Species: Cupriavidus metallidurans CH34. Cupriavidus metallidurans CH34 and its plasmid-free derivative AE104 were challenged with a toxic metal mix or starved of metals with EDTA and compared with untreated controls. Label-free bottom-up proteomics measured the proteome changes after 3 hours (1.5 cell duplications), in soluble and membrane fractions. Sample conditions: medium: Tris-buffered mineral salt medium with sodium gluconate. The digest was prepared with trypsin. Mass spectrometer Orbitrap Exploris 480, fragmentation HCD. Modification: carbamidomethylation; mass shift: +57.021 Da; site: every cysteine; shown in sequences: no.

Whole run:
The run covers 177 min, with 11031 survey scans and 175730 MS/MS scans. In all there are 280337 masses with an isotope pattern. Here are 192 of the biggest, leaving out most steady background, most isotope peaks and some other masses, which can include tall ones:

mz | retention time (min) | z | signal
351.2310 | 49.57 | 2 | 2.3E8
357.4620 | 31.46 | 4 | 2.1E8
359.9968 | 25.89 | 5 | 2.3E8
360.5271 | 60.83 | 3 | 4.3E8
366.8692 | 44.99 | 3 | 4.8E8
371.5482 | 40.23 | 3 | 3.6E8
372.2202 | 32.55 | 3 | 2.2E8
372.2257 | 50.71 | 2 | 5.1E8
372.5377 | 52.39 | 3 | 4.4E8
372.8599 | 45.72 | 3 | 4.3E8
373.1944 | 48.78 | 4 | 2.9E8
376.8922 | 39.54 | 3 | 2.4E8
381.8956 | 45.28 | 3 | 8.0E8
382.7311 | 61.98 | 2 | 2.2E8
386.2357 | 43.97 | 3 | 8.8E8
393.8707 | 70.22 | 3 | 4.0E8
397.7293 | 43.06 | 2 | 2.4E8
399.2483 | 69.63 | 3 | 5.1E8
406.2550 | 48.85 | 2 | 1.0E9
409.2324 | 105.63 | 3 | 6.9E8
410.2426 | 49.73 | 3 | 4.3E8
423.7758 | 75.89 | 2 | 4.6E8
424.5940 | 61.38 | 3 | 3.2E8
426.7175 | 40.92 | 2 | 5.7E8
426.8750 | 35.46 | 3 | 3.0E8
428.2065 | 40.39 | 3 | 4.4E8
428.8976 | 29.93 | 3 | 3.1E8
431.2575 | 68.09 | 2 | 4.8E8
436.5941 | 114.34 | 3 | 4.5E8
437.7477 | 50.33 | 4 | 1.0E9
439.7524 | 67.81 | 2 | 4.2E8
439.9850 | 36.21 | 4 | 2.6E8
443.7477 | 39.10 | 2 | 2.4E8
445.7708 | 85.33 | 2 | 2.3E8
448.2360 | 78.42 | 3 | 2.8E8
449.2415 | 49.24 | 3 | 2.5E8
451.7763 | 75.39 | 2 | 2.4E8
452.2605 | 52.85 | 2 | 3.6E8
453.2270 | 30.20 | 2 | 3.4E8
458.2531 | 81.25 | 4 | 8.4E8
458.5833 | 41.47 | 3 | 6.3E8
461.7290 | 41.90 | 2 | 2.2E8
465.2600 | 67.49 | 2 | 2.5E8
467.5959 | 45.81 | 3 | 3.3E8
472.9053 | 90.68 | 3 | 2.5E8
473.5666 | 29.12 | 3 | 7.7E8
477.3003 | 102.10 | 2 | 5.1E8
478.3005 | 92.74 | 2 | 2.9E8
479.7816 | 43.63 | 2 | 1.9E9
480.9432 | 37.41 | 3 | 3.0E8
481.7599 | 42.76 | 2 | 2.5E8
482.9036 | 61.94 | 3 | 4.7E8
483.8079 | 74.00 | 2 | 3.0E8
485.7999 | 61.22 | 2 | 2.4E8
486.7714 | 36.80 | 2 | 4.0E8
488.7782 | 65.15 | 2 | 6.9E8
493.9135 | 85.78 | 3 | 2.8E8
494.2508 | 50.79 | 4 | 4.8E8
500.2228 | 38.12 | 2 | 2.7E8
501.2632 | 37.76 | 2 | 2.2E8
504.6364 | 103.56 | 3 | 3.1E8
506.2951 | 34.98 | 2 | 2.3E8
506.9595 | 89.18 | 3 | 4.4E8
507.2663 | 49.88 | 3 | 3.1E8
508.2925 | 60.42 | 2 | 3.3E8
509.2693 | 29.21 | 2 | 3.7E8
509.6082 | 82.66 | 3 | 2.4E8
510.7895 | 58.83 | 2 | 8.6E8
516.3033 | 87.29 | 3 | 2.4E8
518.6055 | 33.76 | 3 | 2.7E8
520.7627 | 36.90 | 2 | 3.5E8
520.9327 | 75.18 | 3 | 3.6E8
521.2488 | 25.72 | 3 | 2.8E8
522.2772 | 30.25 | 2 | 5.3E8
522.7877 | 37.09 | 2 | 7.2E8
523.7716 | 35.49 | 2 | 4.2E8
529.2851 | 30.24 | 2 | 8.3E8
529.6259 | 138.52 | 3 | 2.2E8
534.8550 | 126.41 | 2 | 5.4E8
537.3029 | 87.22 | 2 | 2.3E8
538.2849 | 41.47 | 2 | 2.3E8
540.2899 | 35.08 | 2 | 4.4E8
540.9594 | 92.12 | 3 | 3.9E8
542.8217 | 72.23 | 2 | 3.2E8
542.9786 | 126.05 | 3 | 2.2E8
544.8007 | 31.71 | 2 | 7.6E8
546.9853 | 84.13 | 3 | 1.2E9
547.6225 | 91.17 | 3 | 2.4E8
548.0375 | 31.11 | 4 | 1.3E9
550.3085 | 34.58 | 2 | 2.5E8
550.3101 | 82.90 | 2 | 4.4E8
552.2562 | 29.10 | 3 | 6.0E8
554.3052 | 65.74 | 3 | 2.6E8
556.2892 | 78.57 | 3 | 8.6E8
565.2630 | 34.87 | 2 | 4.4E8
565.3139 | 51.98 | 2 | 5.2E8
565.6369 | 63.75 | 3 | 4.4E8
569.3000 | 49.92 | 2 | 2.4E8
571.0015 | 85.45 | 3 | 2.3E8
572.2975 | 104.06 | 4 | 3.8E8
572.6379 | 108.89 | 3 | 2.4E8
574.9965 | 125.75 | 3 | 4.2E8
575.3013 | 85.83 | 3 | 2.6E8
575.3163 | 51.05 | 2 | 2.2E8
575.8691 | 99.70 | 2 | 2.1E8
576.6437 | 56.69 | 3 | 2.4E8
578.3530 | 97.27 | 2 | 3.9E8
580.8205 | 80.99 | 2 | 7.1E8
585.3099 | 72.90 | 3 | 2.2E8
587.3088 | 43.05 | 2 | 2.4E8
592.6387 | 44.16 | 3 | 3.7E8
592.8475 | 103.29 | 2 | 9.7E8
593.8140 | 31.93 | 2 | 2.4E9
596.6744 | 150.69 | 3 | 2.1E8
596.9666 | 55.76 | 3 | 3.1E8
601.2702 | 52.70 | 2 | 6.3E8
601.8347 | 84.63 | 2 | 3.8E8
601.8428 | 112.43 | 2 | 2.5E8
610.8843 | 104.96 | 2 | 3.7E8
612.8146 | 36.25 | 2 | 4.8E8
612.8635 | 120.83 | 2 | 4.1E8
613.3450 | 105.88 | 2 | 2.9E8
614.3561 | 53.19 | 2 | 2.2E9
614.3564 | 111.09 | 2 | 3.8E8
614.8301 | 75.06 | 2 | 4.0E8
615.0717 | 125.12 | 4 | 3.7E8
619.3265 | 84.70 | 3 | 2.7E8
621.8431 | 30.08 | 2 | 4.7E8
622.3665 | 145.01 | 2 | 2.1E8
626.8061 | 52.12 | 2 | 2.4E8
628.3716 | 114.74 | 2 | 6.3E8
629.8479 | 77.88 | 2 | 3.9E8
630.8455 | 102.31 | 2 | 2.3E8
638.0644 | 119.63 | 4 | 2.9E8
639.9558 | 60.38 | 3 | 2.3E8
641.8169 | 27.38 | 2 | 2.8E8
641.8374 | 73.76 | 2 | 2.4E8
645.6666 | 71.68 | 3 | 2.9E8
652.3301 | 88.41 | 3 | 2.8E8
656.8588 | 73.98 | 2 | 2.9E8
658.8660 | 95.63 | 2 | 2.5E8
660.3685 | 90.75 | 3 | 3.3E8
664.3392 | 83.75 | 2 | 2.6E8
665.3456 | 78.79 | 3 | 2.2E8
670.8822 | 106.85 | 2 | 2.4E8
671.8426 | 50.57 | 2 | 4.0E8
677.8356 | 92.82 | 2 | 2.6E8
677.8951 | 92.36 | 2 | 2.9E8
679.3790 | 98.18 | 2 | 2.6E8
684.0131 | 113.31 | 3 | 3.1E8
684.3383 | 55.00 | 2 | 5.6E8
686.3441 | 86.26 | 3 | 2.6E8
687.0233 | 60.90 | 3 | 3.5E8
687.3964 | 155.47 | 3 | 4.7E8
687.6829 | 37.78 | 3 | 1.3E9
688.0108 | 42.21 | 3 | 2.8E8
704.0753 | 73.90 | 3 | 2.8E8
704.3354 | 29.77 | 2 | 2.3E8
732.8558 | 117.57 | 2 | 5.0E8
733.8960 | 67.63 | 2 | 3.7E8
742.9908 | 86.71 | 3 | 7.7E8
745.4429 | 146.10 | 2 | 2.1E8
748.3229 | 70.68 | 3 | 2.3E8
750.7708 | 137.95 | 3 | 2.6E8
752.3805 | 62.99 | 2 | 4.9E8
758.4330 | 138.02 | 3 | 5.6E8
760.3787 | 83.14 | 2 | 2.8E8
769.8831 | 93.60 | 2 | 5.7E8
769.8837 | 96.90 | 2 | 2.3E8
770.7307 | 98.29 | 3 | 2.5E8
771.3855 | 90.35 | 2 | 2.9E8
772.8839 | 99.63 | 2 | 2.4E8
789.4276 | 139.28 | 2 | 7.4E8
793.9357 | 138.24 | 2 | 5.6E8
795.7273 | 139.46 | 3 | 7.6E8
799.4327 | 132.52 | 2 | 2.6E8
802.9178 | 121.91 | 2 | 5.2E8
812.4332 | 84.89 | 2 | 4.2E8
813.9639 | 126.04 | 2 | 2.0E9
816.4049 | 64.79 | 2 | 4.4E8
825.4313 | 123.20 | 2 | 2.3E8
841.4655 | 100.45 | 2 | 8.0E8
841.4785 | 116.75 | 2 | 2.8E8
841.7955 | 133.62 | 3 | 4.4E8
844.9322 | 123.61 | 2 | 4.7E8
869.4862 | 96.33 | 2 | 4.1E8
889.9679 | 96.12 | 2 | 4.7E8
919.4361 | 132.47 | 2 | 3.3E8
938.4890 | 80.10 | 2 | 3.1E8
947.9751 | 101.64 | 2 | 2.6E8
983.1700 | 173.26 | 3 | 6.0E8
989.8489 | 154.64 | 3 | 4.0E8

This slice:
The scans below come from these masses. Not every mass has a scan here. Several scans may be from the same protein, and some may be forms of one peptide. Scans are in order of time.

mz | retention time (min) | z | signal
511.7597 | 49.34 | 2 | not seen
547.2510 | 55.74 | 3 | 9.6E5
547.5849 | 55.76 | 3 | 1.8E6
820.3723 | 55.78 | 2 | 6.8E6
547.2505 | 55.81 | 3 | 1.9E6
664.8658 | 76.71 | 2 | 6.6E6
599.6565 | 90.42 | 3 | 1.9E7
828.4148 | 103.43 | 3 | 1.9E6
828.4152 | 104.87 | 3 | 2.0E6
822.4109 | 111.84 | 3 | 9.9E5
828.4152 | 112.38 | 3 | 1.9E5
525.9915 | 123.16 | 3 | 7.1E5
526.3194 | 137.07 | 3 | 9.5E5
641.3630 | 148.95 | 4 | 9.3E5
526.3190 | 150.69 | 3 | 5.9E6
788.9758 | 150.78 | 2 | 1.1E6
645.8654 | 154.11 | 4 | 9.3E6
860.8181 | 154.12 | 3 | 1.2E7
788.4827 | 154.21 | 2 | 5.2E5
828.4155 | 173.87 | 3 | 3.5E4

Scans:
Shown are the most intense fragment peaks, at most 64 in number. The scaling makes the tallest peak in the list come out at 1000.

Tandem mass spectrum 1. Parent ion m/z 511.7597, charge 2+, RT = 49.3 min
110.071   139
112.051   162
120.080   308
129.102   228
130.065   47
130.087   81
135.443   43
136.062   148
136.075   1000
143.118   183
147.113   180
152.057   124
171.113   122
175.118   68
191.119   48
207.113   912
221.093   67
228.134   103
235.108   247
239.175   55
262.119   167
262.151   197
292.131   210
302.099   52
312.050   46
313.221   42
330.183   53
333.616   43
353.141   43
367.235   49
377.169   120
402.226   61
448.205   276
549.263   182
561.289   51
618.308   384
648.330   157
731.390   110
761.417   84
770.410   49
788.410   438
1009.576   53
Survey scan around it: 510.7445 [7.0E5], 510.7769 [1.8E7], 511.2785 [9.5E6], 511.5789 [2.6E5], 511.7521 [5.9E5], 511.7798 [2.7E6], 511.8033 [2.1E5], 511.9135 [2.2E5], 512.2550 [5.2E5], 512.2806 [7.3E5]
Candidates:
  AYGLGIADDK [99%]
Source protein: Carboxypeptidase G2 (CPDG2) (Rmet_0024, Q1LSG6)
Peaks accounted for:
129.102,y1-H2O
130.087,y1-NH3
136.075,Y immonium
143.118,int GL-CO
147.113,y1
171.113,int GL
207.113,a2
221.093,int YG
228.134,int GLG
235.108,b2
292.131,b3
302.099,int ADD
377.169,y3
448.205,y4
561.289,y5
618.308,y6
731.390,y7
770.410,y8-H2O
788.410,y8

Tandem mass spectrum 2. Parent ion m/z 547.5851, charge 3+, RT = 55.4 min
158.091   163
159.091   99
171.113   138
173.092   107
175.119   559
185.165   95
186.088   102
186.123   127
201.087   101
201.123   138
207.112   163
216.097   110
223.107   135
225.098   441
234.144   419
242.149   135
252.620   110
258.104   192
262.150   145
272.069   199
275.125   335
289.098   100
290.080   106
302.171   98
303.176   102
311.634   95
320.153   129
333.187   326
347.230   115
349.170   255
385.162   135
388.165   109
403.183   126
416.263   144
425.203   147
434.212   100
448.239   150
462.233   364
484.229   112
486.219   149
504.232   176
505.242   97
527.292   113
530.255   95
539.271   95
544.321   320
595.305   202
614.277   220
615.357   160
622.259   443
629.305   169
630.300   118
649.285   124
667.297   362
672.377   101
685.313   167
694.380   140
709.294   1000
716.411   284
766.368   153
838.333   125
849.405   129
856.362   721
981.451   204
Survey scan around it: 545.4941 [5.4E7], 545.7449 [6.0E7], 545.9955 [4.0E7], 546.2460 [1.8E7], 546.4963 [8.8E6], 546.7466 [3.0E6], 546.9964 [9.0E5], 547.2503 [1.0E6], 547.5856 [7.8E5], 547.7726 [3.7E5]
Candidates:
  LGAEQDAVFSCEASR at M+1 [99%]
Source protein: Carboxypeptidase G2 (CPDG2) (Rmet_0024, Q1LSG6)
Peaks accounted for:
158.091,y1-NH3
171.113,b2
173.092,int AE-CO
175.119,y1
201.087,int AE
223.107,y4-NH3²⁺
242.149,b3
262.150,y2
272.069,int CE-H2O
290.080,int CE
311.634,y5²⁺
333.187,y3
462.233,y4
614.277,b6
622.259,y5
667.297,b7-H2O
685.313,b7
709.294,y6
766.368,b8-H2O
856.362,y7

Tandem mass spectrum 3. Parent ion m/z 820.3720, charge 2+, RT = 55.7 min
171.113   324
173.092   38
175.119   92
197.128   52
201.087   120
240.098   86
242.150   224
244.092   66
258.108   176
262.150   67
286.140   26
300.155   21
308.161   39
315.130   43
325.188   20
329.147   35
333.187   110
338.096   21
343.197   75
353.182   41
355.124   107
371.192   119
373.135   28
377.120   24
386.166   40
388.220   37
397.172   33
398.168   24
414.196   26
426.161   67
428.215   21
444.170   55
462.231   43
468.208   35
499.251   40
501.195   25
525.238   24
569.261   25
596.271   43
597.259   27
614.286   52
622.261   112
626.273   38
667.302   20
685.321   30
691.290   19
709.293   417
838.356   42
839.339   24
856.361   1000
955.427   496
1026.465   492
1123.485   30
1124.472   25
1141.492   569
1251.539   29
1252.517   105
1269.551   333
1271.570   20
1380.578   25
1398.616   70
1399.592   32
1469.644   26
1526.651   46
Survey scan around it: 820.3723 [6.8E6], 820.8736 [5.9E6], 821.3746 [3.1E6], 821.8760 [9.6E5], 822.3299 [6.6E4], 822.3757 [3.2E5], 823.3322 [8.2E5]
Candidates:
  LGAEQDAVFSCEASR [99%]
Source protein: Carboxypeptidase G2 (CPDG2) (Rmet_0024, Q1LSG6)
Peaks accounted for:
171.113,b2
173.092,int AE-CO
175.119,y1
201.087,int AE
240.098,int EQ-H2O
242.150,b3
244.092,int QD
258.108,int EQ
262.150,y2
286.140,int DAV
315.130,int QDA
329.147,int AEQ
333.187,y3
343.197,a4
353.182,b4-H2O
355.124,int EQD-H2O
371.192,b4
373.135,int EQD
386.166,int GAEQ
414.196,int QDAV
444.170,int AEQD
462.231,y4
499.251,b5
596.271,b6-H2O
622.261,y5
626.273,y11-H2O²⁺
667.302,b7-H2O
709.293,y6
838.356,y7-H2O
839.339,y7-NH3
856.361,y7
955.427,y8
1026.465,y9
1123.485,y10-H2O
1124.472,y10-NH3
1141.492,y10
1251.539,y11-H2O
1252.517,y11-NH3
1269.551,y11
1380.578,y12-H2O
1469.644,y13
1526.651,y14

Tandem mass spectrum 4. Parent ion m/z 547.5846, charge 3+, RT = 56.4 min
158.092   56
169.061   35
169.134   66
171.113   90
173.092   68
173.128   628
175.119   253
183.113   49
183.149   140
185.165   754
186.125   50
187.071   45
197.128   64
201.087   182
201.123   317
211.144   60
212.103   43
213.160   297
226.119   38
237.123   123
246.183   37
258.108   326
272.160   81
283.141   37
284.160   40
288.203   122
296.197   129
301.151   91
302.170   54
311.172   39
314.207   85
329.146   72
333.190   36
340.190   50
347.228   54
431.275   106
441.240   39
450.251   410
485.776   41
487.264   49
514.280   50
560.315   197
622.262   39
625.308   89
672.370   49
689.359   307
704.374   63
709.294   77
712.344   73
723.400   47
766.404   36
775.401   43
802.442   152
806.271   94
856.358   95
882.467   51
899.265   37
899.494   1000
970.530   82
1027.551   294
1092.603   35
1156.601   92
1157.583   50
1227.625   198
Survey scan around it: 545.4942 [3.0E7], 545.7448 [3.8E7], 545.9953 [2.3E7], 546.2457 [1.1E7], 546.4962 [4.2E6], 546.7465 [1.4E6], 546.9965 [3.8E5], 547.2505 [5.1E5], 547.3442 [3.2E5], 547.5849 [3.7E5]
Candidates:
  LGAEQDAVFSCEASR at M+1 [65%]
  anything else [35%]
Source protein: Carboxypeptidase G2 (CPDG2) (Rmet_0024, Q1LSG6), if the peptide is right
Peaks accounted for:
158.092,y1-NH3
171.113,b2
175.119,y1
333.190,y3
622.262,y5
709.294,y6
856.358,y7

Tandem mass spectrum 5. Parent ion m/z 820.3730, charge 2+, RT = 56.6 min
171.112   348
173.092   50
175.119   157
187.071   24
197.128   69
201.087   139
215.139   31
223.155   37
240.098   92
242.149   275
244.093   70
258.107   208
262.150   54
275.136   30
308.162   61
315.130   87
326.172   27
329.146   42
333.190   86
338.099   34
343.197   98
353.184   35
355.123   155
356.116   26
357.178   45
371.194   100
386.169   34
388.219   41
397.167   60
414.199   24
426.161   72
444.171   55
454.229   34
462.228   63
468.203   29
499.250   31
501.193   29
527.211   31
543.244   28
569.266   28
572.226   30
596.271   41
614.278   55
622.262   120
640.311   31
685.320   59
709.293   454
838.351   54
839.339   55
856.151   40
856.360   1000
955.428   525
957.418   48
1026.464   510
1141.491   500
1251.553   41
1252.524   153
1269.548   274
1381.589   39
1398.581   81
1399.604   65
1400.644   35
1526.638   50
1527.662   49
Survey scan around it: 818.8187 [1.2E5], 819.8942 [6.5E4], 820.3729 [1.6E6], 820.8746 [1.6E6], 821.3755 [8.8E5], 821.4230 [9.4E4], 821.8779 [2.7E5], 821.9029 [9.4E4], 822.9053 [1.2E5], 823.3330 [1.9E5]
Same precursor as scan 3. The peaks in common include scan 3's y5, y6, y7, y8, y9, y10, y11 and y14.
Candidates:
  LGAEQDAVFSCEASR [99%]
Source protein: Carboxypeptidase G2 (CPDG2) (Rmet_0024, Q1LSG6)
Peaks accounted for:
171.112,b2
173.092,int AE-CO
175.119,y1
187.071,int DA
201.087,int AE
240.098,int EQ-H2O
242.149,b3
244.093,int QD
258.107,int EQ
262.150,y2
315.130,int QDA
329.146,int AEQ
333.190,y3
343.197,a4
353.184,b4-H2O
371.194,b4
386.169,int GAEQ
414.199,int QDAV
444.171,int AEQD
462.228,y4
499.250,b5
596.271,b6-H2O
614.278,b6
622.262,y5
685.320,b7
709.293,y6
838.351,y7-H2O
839.339,y7-NH3
856.360,y7
955.428,y8
1026.464,y9
1141.491,y10
1252.524,y11-NH3
1269.548,y11
1398.581,y12
1526.638,y14

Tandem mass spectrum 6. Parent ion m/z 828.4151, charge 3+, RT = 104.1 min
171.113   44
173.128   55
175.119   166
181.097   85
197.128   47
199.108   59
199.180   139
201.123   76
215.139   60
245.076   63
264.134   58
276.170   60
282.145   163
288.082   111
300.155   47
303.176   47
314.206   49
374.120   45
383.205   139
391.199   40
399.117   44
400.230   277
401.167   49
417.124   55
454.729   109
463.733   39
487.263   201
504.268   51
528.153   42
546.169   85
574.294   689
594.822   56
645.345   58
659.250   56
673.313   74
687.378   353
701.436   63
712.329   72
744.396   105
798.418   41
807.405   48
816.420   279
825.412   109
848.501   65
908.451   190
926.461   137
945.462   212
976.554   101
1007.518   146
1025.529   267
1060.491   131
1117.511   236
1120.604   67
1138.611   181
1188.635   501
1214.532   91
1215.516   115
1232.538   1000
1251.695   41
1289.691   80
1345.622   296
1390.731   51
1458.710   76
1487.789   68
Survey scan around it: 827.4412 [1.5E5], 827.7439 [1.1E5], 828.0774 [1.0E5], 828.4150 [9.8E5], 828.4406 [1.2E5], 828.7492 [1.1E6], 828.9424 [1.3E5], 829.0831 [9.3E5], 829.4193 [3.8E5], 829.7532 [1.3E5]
Candidates:
  FKDYGTLTVLIN[Deamidated]GDEEISSPGAR [99%]
Source protein: Carboxypeptidase G2 (CPDG2) (Rmet_0024, Q1LSG6)
Peaks accounted for:
173.128,int TV-CO
175.119,y1
197.128,int TL-H2O
201.123,int TV
215.139,int TL
245.076,int DE
276.170,b2
288.082,int N[Deamidated]GD
303.176,y3
314.206,int LTV
374.120,int DEE
383.205,y4-NH3
391.199,b3
400.230,y4
401.167,int IN[Deamidated]GD
417.124,int N[Deamidated]GDE
454.729,b8-H2O²⁺
463.733,b8²⁺
487.263,y5
504.268,b9-H2O²⁺
574.294,y6
673.313,y13²⁺
687.378,y7
712.329,b6
807.405,b7-H2O
816.420,y8
825.412,b7
908.451,b8-H2O
926.461,b8
945.462,y9
1007.518,b9-H2O
1025.529,b9
1060.491,y10
1117.511,y11
1120.604,b10-H2O
1138.611,b10
1214.532,y12-H2O
1215.516,y12-NH3
1232.538,y12
1251.695,b11
1345.622,y13
1458.710,y14

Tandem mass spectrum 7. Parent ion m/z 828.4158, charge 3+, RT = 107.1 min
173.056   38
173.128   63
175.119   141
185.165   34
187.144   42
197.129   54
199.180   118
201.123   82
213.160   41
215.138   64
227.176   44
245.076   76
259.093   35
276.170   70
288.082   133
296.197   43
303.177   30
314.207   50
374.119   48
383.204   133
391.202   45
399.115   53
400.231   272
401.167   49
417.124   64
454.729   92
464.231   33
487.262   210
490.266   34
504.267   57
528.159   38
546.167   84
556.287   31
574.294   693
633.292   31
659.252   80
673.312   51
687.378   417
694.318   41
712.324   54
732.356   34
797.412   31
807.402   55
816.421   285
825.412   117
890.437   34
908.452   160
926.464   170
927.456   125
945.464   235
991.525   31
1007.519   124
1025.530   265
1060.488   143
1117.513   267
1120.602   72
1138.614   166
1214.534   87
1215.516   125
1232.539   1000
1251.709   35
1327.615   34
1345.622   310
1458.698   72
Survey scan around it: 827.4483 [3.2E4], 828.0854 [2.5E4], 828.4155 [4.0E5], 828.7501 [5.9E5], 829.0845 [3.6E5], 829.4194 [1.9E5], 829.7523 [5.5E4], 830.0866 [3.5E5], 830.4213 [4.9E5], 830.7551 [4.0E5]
The same precursor as scan 6, but 3 min later. Recurring here: scan 6's y8, y9, y10, y11, y12, y13, y13²⁺ and y14.
Candidates:
  FKDYGTLTVLIN[Deamidated]GDEEISSPGAR [99%]
Source protein: Carboxypeptidase G2 (CPDG2) (Rmet_0024, Q1LSG6)
Peaks accounted for:
173.056,int N[Deamidated]G
173.128,int TV-CO
175.119,y1
185.165,int VL-CO
187.144,int TL-CO
197.129,int TL-H2O
199.180,int LI-CO
201.123,int TV
213.160,int VL
215.138,int TL
227.176,int LI
245.076,int DE
259.093,int EE
276.170,b2
288.082,int N[Deamidated]GD
296.197,int LTV-H2O
303.177,y3
314.207,int LTV
374.119,int DEE
383.204,y4-NH3
400.231,y4
401.167,int IN[Deamidated]GD
417.124,int N[Deamidated]GDE
454.729,b8-H2O²⁺
464.231,y9-H2O²⁺
487.262,y5
504.267,b9-H2O²⁺
556.287,y6-H2O
574.294,y6
673.312,y13²⁺
687.378,y7
694.318,b6-H2O
712.324,b6
807.402,b7-H2O
816.421,y8
825.412,b7
908.452,b8-H2O
926.464,b8
927.456,y9-H2O
945.464,y9
1007.519,b9-H2O
1025.530,b9
1060.488,y10
1117.513,y11
1120.602,b10-H2O
1138.614,b10
1214.534,y12-H2O
1215.516,y12-NH3
1232.539,y12
1327.615,y13-H2O
1345.622,y13
1458.698,y14

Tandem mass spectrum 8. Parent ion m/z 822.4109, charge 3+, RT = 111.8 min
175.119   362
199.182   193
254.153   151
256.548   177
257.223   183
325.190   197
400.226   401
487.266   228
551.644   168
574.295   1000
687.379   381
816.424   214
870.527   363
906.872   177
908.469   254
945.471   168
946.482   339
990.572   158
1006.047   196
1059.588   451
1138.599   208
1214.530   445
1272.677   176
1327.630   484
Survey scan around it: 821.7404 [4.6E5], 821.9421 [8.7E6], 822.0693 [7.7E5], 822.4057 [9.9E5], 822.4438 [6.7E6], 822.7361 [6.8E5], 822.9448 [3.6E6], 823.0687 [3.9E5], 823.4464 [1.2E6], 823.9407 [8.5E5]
Candidates:
  FKDYGTLTVLIN[Ammonia-loss]GDEEISSPGAR [40%]
  anything else [60%]
Source protein: Carboxypeptidase G2 (CPDG2) (Rmet_0024, Q1LSG6), if the peptide is right
Peaks accounted for:
175.119,y1
400.226,y4
487.266,y5
574.295,y6
687.379,y7
816.424,y8
908.469,b8-H2O
945.471,y9
946.482,b17²⁺
1138.599,b10
1214.530,y12
1327.630,y13

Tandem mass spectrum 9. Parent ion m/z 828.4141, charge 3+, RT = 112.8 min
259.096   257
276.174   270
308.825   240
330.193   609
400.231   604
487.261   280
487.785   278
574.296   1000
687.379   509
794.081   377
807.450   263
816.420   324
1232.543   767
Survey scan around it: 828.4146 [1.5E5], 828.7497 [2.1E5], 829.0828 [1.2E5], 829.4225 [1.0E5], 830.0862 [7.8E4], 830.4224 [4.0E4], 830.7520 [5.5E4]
The same precursor as scan 6, but 9 min later. The peaks in common include scan 6's b2, y4, y5, y6, y7, y8 and y12.
Candidates:
  FKDYGTLTVLIN[Deamidated]GDEEISSPGAR [90%]
Source protein: Carboxypeptidase G2 (CPDG2) (Rmet_0024, Q1LSG6)
Peaks accounted for:
276.174,b2
400.231,y4
487.261,y5
574.296,y6
687.379,y7
816.420,y8
1232.543,y12

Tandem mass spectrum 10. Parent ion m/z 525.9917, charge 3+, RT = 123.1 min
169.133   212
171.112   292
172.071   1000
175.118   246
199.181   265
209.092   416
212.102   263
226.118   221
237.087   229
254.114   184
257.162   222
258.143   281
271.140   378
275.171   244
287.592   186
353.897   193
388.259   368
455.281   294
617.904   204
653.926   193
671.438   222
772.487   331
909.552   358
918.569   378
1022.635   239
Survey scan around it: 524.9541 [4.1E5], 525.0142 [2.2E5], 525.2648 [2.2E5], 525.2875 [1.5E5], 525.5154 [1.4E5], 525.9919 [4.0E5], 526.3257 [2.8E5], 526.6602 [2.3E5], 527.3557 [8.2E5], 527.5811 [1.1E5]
Candidates:
  NGVAVILHTVAILQK [99%]
Source protein: Carboxypeptidase G2 (CPDG2) (Rmet_0024, Q1LSG6)
Peaks accounted for:
171.112,int VA
172.071,b2
254.114,b3-NH3
257.162,y2-H2O
258.143,y2-NH3
271.140,b3
275.171,y2
388.259,y3
455.281,y8²⁺
617.904,y11²⁺
671.438,y6
772.487,y7
909.552,y8
1022.635,y9

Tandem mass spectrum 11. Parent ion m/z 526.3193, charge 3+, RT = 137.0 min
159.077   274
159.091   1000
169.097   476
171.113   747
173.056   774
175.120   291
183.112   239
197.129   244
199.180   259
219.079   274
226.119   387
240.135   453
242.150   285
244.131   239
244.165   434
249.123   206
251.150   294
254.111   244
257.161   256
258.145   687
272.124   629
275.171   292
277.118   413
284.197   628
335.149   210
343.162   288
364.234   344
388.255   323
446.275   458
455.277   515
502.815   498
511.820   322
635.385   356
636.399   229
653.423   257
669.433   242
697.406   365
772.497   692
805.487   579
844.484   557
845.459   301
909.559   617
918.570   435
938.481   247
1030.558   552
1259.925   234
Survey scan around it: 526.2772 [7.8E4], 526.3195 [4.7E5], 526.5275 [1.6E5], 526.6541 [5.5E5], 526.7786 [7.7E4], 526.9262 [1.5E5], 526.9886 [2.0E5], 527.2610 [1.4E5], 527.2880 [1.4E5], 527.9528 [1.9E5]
Compared with scan 10, this peptide measures about 0.98 Da heavier. Shared peaks include that scan's y2, y3, y7, y8 and y8²⁺. Moved by the same mass: scan 10's b2 to 173.056, b3 to 272.124.
Candidates:
  N[Deamidated]GVAVILHTVAILQK [98%]
Source protein: Carboxypeptidase G2 (CPDG2) (Rmet_0024, Q1LSG6)
Peaks accounted for:
173.056,b2
244.131,a3
254.111,b3-H2O
257.161,y2-H2O
258.145,y2-NH3
272.124,b3
275.171,y2
284.197,int AVI
343.162,b4
364.234,int ILH
388.255,y3
446.275,y8-H2O²⁺
455.277,y8²⁺
502.815,y9-H2O²⁺
511.820,y9²⁺
653.423,y12²⁺
772.497,y7
909.559,y8

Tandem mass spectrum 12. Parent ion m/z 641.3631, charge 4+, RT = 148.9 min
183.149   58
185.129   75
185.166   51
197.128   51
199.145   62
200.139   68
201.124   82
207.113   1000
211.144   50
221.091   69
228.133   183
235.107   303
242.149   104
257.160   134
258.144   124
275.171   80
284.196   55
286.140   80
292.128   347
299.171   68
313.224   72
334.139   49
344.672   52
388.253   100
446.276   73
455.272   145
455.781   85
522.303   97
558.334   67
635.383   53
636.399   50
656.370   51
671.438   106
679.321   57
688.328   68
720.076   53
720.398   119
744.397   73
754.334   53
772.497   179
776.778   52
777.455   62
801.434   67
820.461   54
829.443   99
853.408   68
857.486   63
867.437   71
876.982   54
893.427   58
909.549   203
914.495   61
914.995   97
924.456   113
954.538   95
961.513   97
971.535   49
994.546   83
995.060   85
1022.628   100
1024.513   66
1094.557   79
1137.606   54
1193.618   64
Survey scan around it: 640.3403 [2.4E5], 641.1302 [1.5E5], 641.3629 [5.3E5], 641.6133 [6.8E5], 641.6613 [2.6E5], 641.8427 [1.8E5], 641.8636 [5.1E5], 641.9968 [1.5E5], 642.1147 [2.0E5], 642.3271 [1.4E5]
Candidates:
  AYGLGIADDKN[Ammonia-loss]GVAVILHTVAILQK [30%]
  anything else [70%]
Source protein: Carboxypeptidase G2 (CPDG2) (Rmet_0024, Q1LSG6), if the peptide is right
Peaks accounted for:
185.129,int IA
201.124,int TV
207.113,a2
221.091,int YG
228.133,int GLG
235.107,b2
242.149,int LQ
257.160,y2-H2O
258.144,y2-NH3
275.171,y2
284.196,int LGI
292.128,b3
388.253,y3
446.276,y8-H2O²⁺
455.272,y8²⁺
671.438,y6
720.076,y21³⁺
772.497,y7
776.778,y23³⁺
909.549,y8
994.546,y19²⁺
1022.628,y9

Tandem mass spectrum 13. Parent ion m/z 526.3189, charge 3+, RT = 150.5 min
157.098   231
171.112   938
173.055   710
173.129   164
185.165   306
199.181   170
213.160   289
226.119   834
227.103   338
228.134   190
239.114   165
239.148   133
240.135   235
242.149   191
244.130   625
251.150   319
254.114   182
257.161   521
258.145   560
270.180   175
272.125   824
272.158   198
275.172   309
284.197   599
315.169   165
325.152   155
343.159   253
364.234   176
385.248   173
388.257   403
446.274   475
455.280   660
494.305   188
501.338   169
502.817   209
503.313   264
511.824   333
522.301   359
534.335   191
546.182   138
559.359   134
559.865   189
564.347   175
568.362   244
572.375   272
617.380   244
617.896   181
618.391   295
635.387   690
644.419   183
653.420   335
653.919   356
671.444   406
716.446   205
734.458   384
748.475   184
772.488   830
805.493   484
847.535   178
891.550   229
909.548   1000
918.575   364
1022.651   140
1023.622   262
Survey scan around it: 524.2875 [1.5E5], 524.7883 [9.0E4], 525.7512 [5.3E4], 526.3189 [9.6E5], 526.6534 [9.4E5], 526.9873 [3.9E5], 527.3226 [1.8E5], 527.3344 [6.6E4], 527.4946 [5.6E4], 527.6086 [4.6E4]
Same precursor as scan 11, but 14 min later. The peaks in common include scan 11's b4, y2, y3, y7, y8, y8²⁺, y9²⁺ and y12²⁺.
Candidates:
  N[Deamidated]GVAVILHTVAILQK [98%]
Source protein: Carboxypeptidase G2 (CPDG2) (Rmet_0024, Q1LSG6)
Peaks accounted for:
157.098,int GV
171.112,int VA
173.055,b2
185.165,int VI-CO
213.160,int VI
228.134,int GVA
239.114,int HT
242.149,int LQ
244.130,a3
251.150,int LH
254.114,b3-H2O
257.161,y2-H2O
258.145,y2-NH3
270.180,int VAV
272.125,b3
272.158,int TVA
275.172,y2
284.197,int AVI
325.152,b4-H2O
343.159,b4
364.234,int ILH
388.257,y3
446.274,y8-H2O²⁺
455.280,y8²⁺
501.338,y4
502.817,y9-H2O²⁺
503.313,y9-NH3²⁺
511.824,y9²⁺
559.359,y10-H2O²⁺
568.362,y10²⁺
572.375,y5
617.896,y11²⁺
644.419,y12-H2O²⁺
653.420,y12²⁺
653.919,y12²⁺ iso1
671.444,y6
772.488,y7
891.550,y8-H2O
909.548,y8
1022.651,y9

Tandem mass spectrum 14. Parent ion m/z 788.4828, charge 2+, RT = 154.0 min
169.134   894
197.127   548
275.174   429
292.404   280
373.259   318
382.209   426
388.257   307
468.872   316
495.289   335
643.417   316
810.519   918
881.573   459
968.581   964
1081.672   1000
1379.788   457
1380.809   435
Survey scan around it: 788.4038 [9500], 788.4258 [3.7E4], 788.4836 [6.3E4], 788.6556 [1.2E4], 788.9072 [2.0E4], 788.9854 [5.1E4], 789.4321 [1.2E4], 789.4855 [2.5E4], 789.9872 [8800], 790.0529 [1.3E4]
Candidates:
  NGVAVILHTVAILQK [60%]
  anything else [40%]
Source protein: Carboxypeptidase G2 (CPDG2) (Rmet_0024, Q1LSG6), if the peptide is right
Peaks accounted for:
275.174,y2
388.257,y3

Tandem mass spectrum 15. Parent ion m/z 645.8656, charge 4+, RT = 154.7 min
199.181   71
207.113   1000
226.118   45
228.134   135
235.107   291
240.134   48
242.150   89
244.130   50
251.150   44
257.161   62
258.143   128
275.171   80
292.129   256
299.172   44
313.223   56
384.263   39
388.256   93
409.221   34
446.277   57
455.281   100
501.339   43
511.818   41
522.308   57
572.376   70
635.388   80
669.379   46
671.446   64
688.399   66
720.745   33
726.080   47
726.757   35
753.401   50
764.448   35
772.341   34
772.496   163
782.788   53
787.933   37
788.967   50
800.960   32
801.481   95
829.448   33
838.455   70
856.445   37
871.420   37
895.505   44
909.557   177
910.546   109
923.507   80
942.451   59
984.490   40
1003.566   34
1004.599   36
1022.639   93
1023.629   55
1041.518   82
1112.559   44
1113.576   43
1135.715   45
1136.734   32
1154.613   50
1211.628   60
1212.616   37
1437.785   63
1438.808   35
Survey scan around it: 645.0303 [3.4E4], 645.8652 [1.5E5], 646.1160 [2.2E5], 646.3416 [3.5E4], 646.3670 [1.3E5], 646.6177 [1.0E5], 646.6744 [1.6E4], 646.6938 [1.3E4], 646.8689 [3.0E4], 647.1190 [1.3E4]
Relative to scan 11, this peptide measures about 1003.50 Da heavier. Recurring here: that scan's y2, y3, y7, y8, y8²⁺ and y9²⁺.
Candidates:
  AYGLGIADDKN[Deamidated]GVAVILHTVAILQK [90%]
Source protein: Carboxypeptidase G2 (CPDG2) (Rmet_0024, Q1LSG6)
Peaks accounted for:
207.113,a2
228.134,int GLG
235.107,b2
242.150,int LQ
244.130,int DK
251.150,int LH
257.161,y2-H2O
258.143,y2-NH3
275.171,y2
292.129,b3
388.256,y3
409.221,int HTVA
446.277,y8-H2O²⁺
455.281,y8²⁺
501.339,y4
511.818,y9²⁺
572.376,y5
669.379,y19³⁺
671.446,y6
726.080,y21³⁺
772.496,y7
782.788,y23³⁺
788.967,y15²⁺
909.557,y8
910.546,y17²⁺
1003.566,y19²⁺
1022.639,y9
1135.715,y10

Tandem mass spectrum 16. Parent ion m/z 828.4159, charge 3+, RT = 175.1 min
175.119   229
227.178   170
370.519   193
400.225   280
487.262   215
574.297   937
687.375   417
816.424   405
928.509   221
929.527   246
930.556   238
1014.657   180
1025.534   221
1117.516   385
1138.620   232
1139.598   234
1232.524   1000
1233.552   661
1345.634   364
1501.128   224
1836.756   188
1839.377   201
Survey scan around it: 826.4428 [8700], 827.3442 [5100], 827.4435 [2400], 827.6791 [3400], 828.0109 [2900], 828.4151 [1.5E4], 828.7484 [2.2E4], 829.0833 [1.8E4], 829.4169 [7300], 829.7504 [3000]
The same precursor as scan 7, but 68 min later. Recurring here: that scan's y4, y5, y6, y7, y8, y11, y12 and y13.
Candidates:
  FKDYGTLTVLIN[Deamidated]GDEEISSPGAR [90%]
Source protein: Carboxypeptidase G2 (CPDG2) (Rmet_0024, Q1LSG6)
Peaks accounted for:
175.119,y1
227.178,int LI
400.225,y4
487.262,y5
574.297,y6
687.375,y7
816.424,y8
1025.534,b9
1117.516,y11
1138.620,b10
1232.524,y12
1345.634,y13

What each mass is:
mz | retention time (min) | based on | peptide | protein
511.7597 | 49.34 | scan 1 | AYGLGIADDK | Carboxypeptidase G2 (CPDG2) (Q1LSG6)
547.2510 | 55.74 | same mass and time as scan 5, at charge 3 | LGAEQDAVFSCEASR | Carboxypeptidase G2 (CPDG2) (Q1LSG6)
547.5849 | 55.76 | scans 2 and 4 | LGAEQDAVFSCEASR at M+1 | Carboxypeptidase G2 (CPDG2) (Q1LSG6)
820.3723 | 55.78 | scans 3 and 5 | LGAEQDAVFSCEASR | Carboxypeptidase G2 (CPDG2) (Q1LSG6)
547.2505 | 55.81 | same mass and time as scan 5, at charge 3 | LGAEQDAVFSCEASR | Carboxypeptidase G2 (CPDG2) (Q1LSG6)
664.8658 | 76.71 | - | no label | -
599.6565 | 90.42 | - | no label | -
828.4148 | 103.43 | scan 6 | FKDYGTLTVLIN[Deamidated]GDEEISSPGAR | Carboxypeptidase G2 (CPDG2) (Q1LSG6)
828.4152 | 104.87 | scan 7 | FKDYGTLTVLIN[Deamidated]GDEEISSPGAR | Carboxypeptidase G2 (CPDG2) (Q1LSG6)
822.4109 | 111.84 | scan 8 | FKDYGTLTVLIN[Ammonia-loss]GDEEISSPGAR (only a guess) | Carboxypeptidase G2 (CPDG2) (Q1LSG6), if the peptide is right
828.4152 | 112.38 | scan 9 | FKDYGTLTVLIN[Deamidated]GDEEISSPGAR | Carboxypeptidase G2 (CPDG2) (Q1LSG6)
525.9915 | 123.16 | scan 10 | NGVAVILHTVAILQK | Carboxypeptidase G2 (CPDG2) (Q1LSG6)
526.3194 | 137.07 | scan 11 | N[Deamidated]GVAVILHTVAILQK | Carboxypeptidase G2 (CPDG2) (Q1LSG6)
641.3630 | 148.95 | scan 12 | AYGLGIADDKN[Ammonia-loss]GVAVILHTVAILQK (only a guess) | Carboxypeptidase G2 (CPDG2) (Q1LSG6), if the peptide is right
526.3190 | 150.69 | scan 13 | N[Deamidated]GVAVILHTVAILQK | Carboxypeptidase G2 (CPDG2) (Q1LSG6)
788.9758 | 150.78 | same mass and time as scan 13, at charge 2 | N[Deamidated]GVAVILHTVAILQK | Carboxypeptidase G2 (CPDG2) (Q1LSG6)
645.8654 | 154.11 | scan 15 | AYGLGIADDKN[Deamidated]GVAVILHTVAILQK | Carboxypeptidase G2 (CPDG2) (Q1LSG6)
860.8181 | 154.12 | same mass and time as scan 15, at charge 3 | AYGLGIADDKN[Deamidated]GVAVILHTVAILQK | Carboxypeptidase G2 (CPDG2) (Q1LSG6)
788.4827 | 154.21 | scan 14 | NGVAVILHTVAILQK (uncertain) | Carboxypeptidase G2 (CPDG2) (Q1LSG6), if the peptide is right
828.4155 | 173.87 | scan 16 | FKDYGTLTVLIN[Deamidated]GDEEISSPGAR | Carboxypeptidase G2 (CPDG2) (Q1LSG6)

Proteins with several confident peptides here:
- Scans 1, 2, 3, 5, 6, 7, 9, 10, 11, 13, 15 and 16: 5 peptides of Carboxypeptidase G2 (CPDG2) (Rmet_0024, Q1LSG6). These scans cover residues 152-176, 179-201 and 207-221 of its 438 residues. Scans 4, 8, 12 and 14 may belong here too.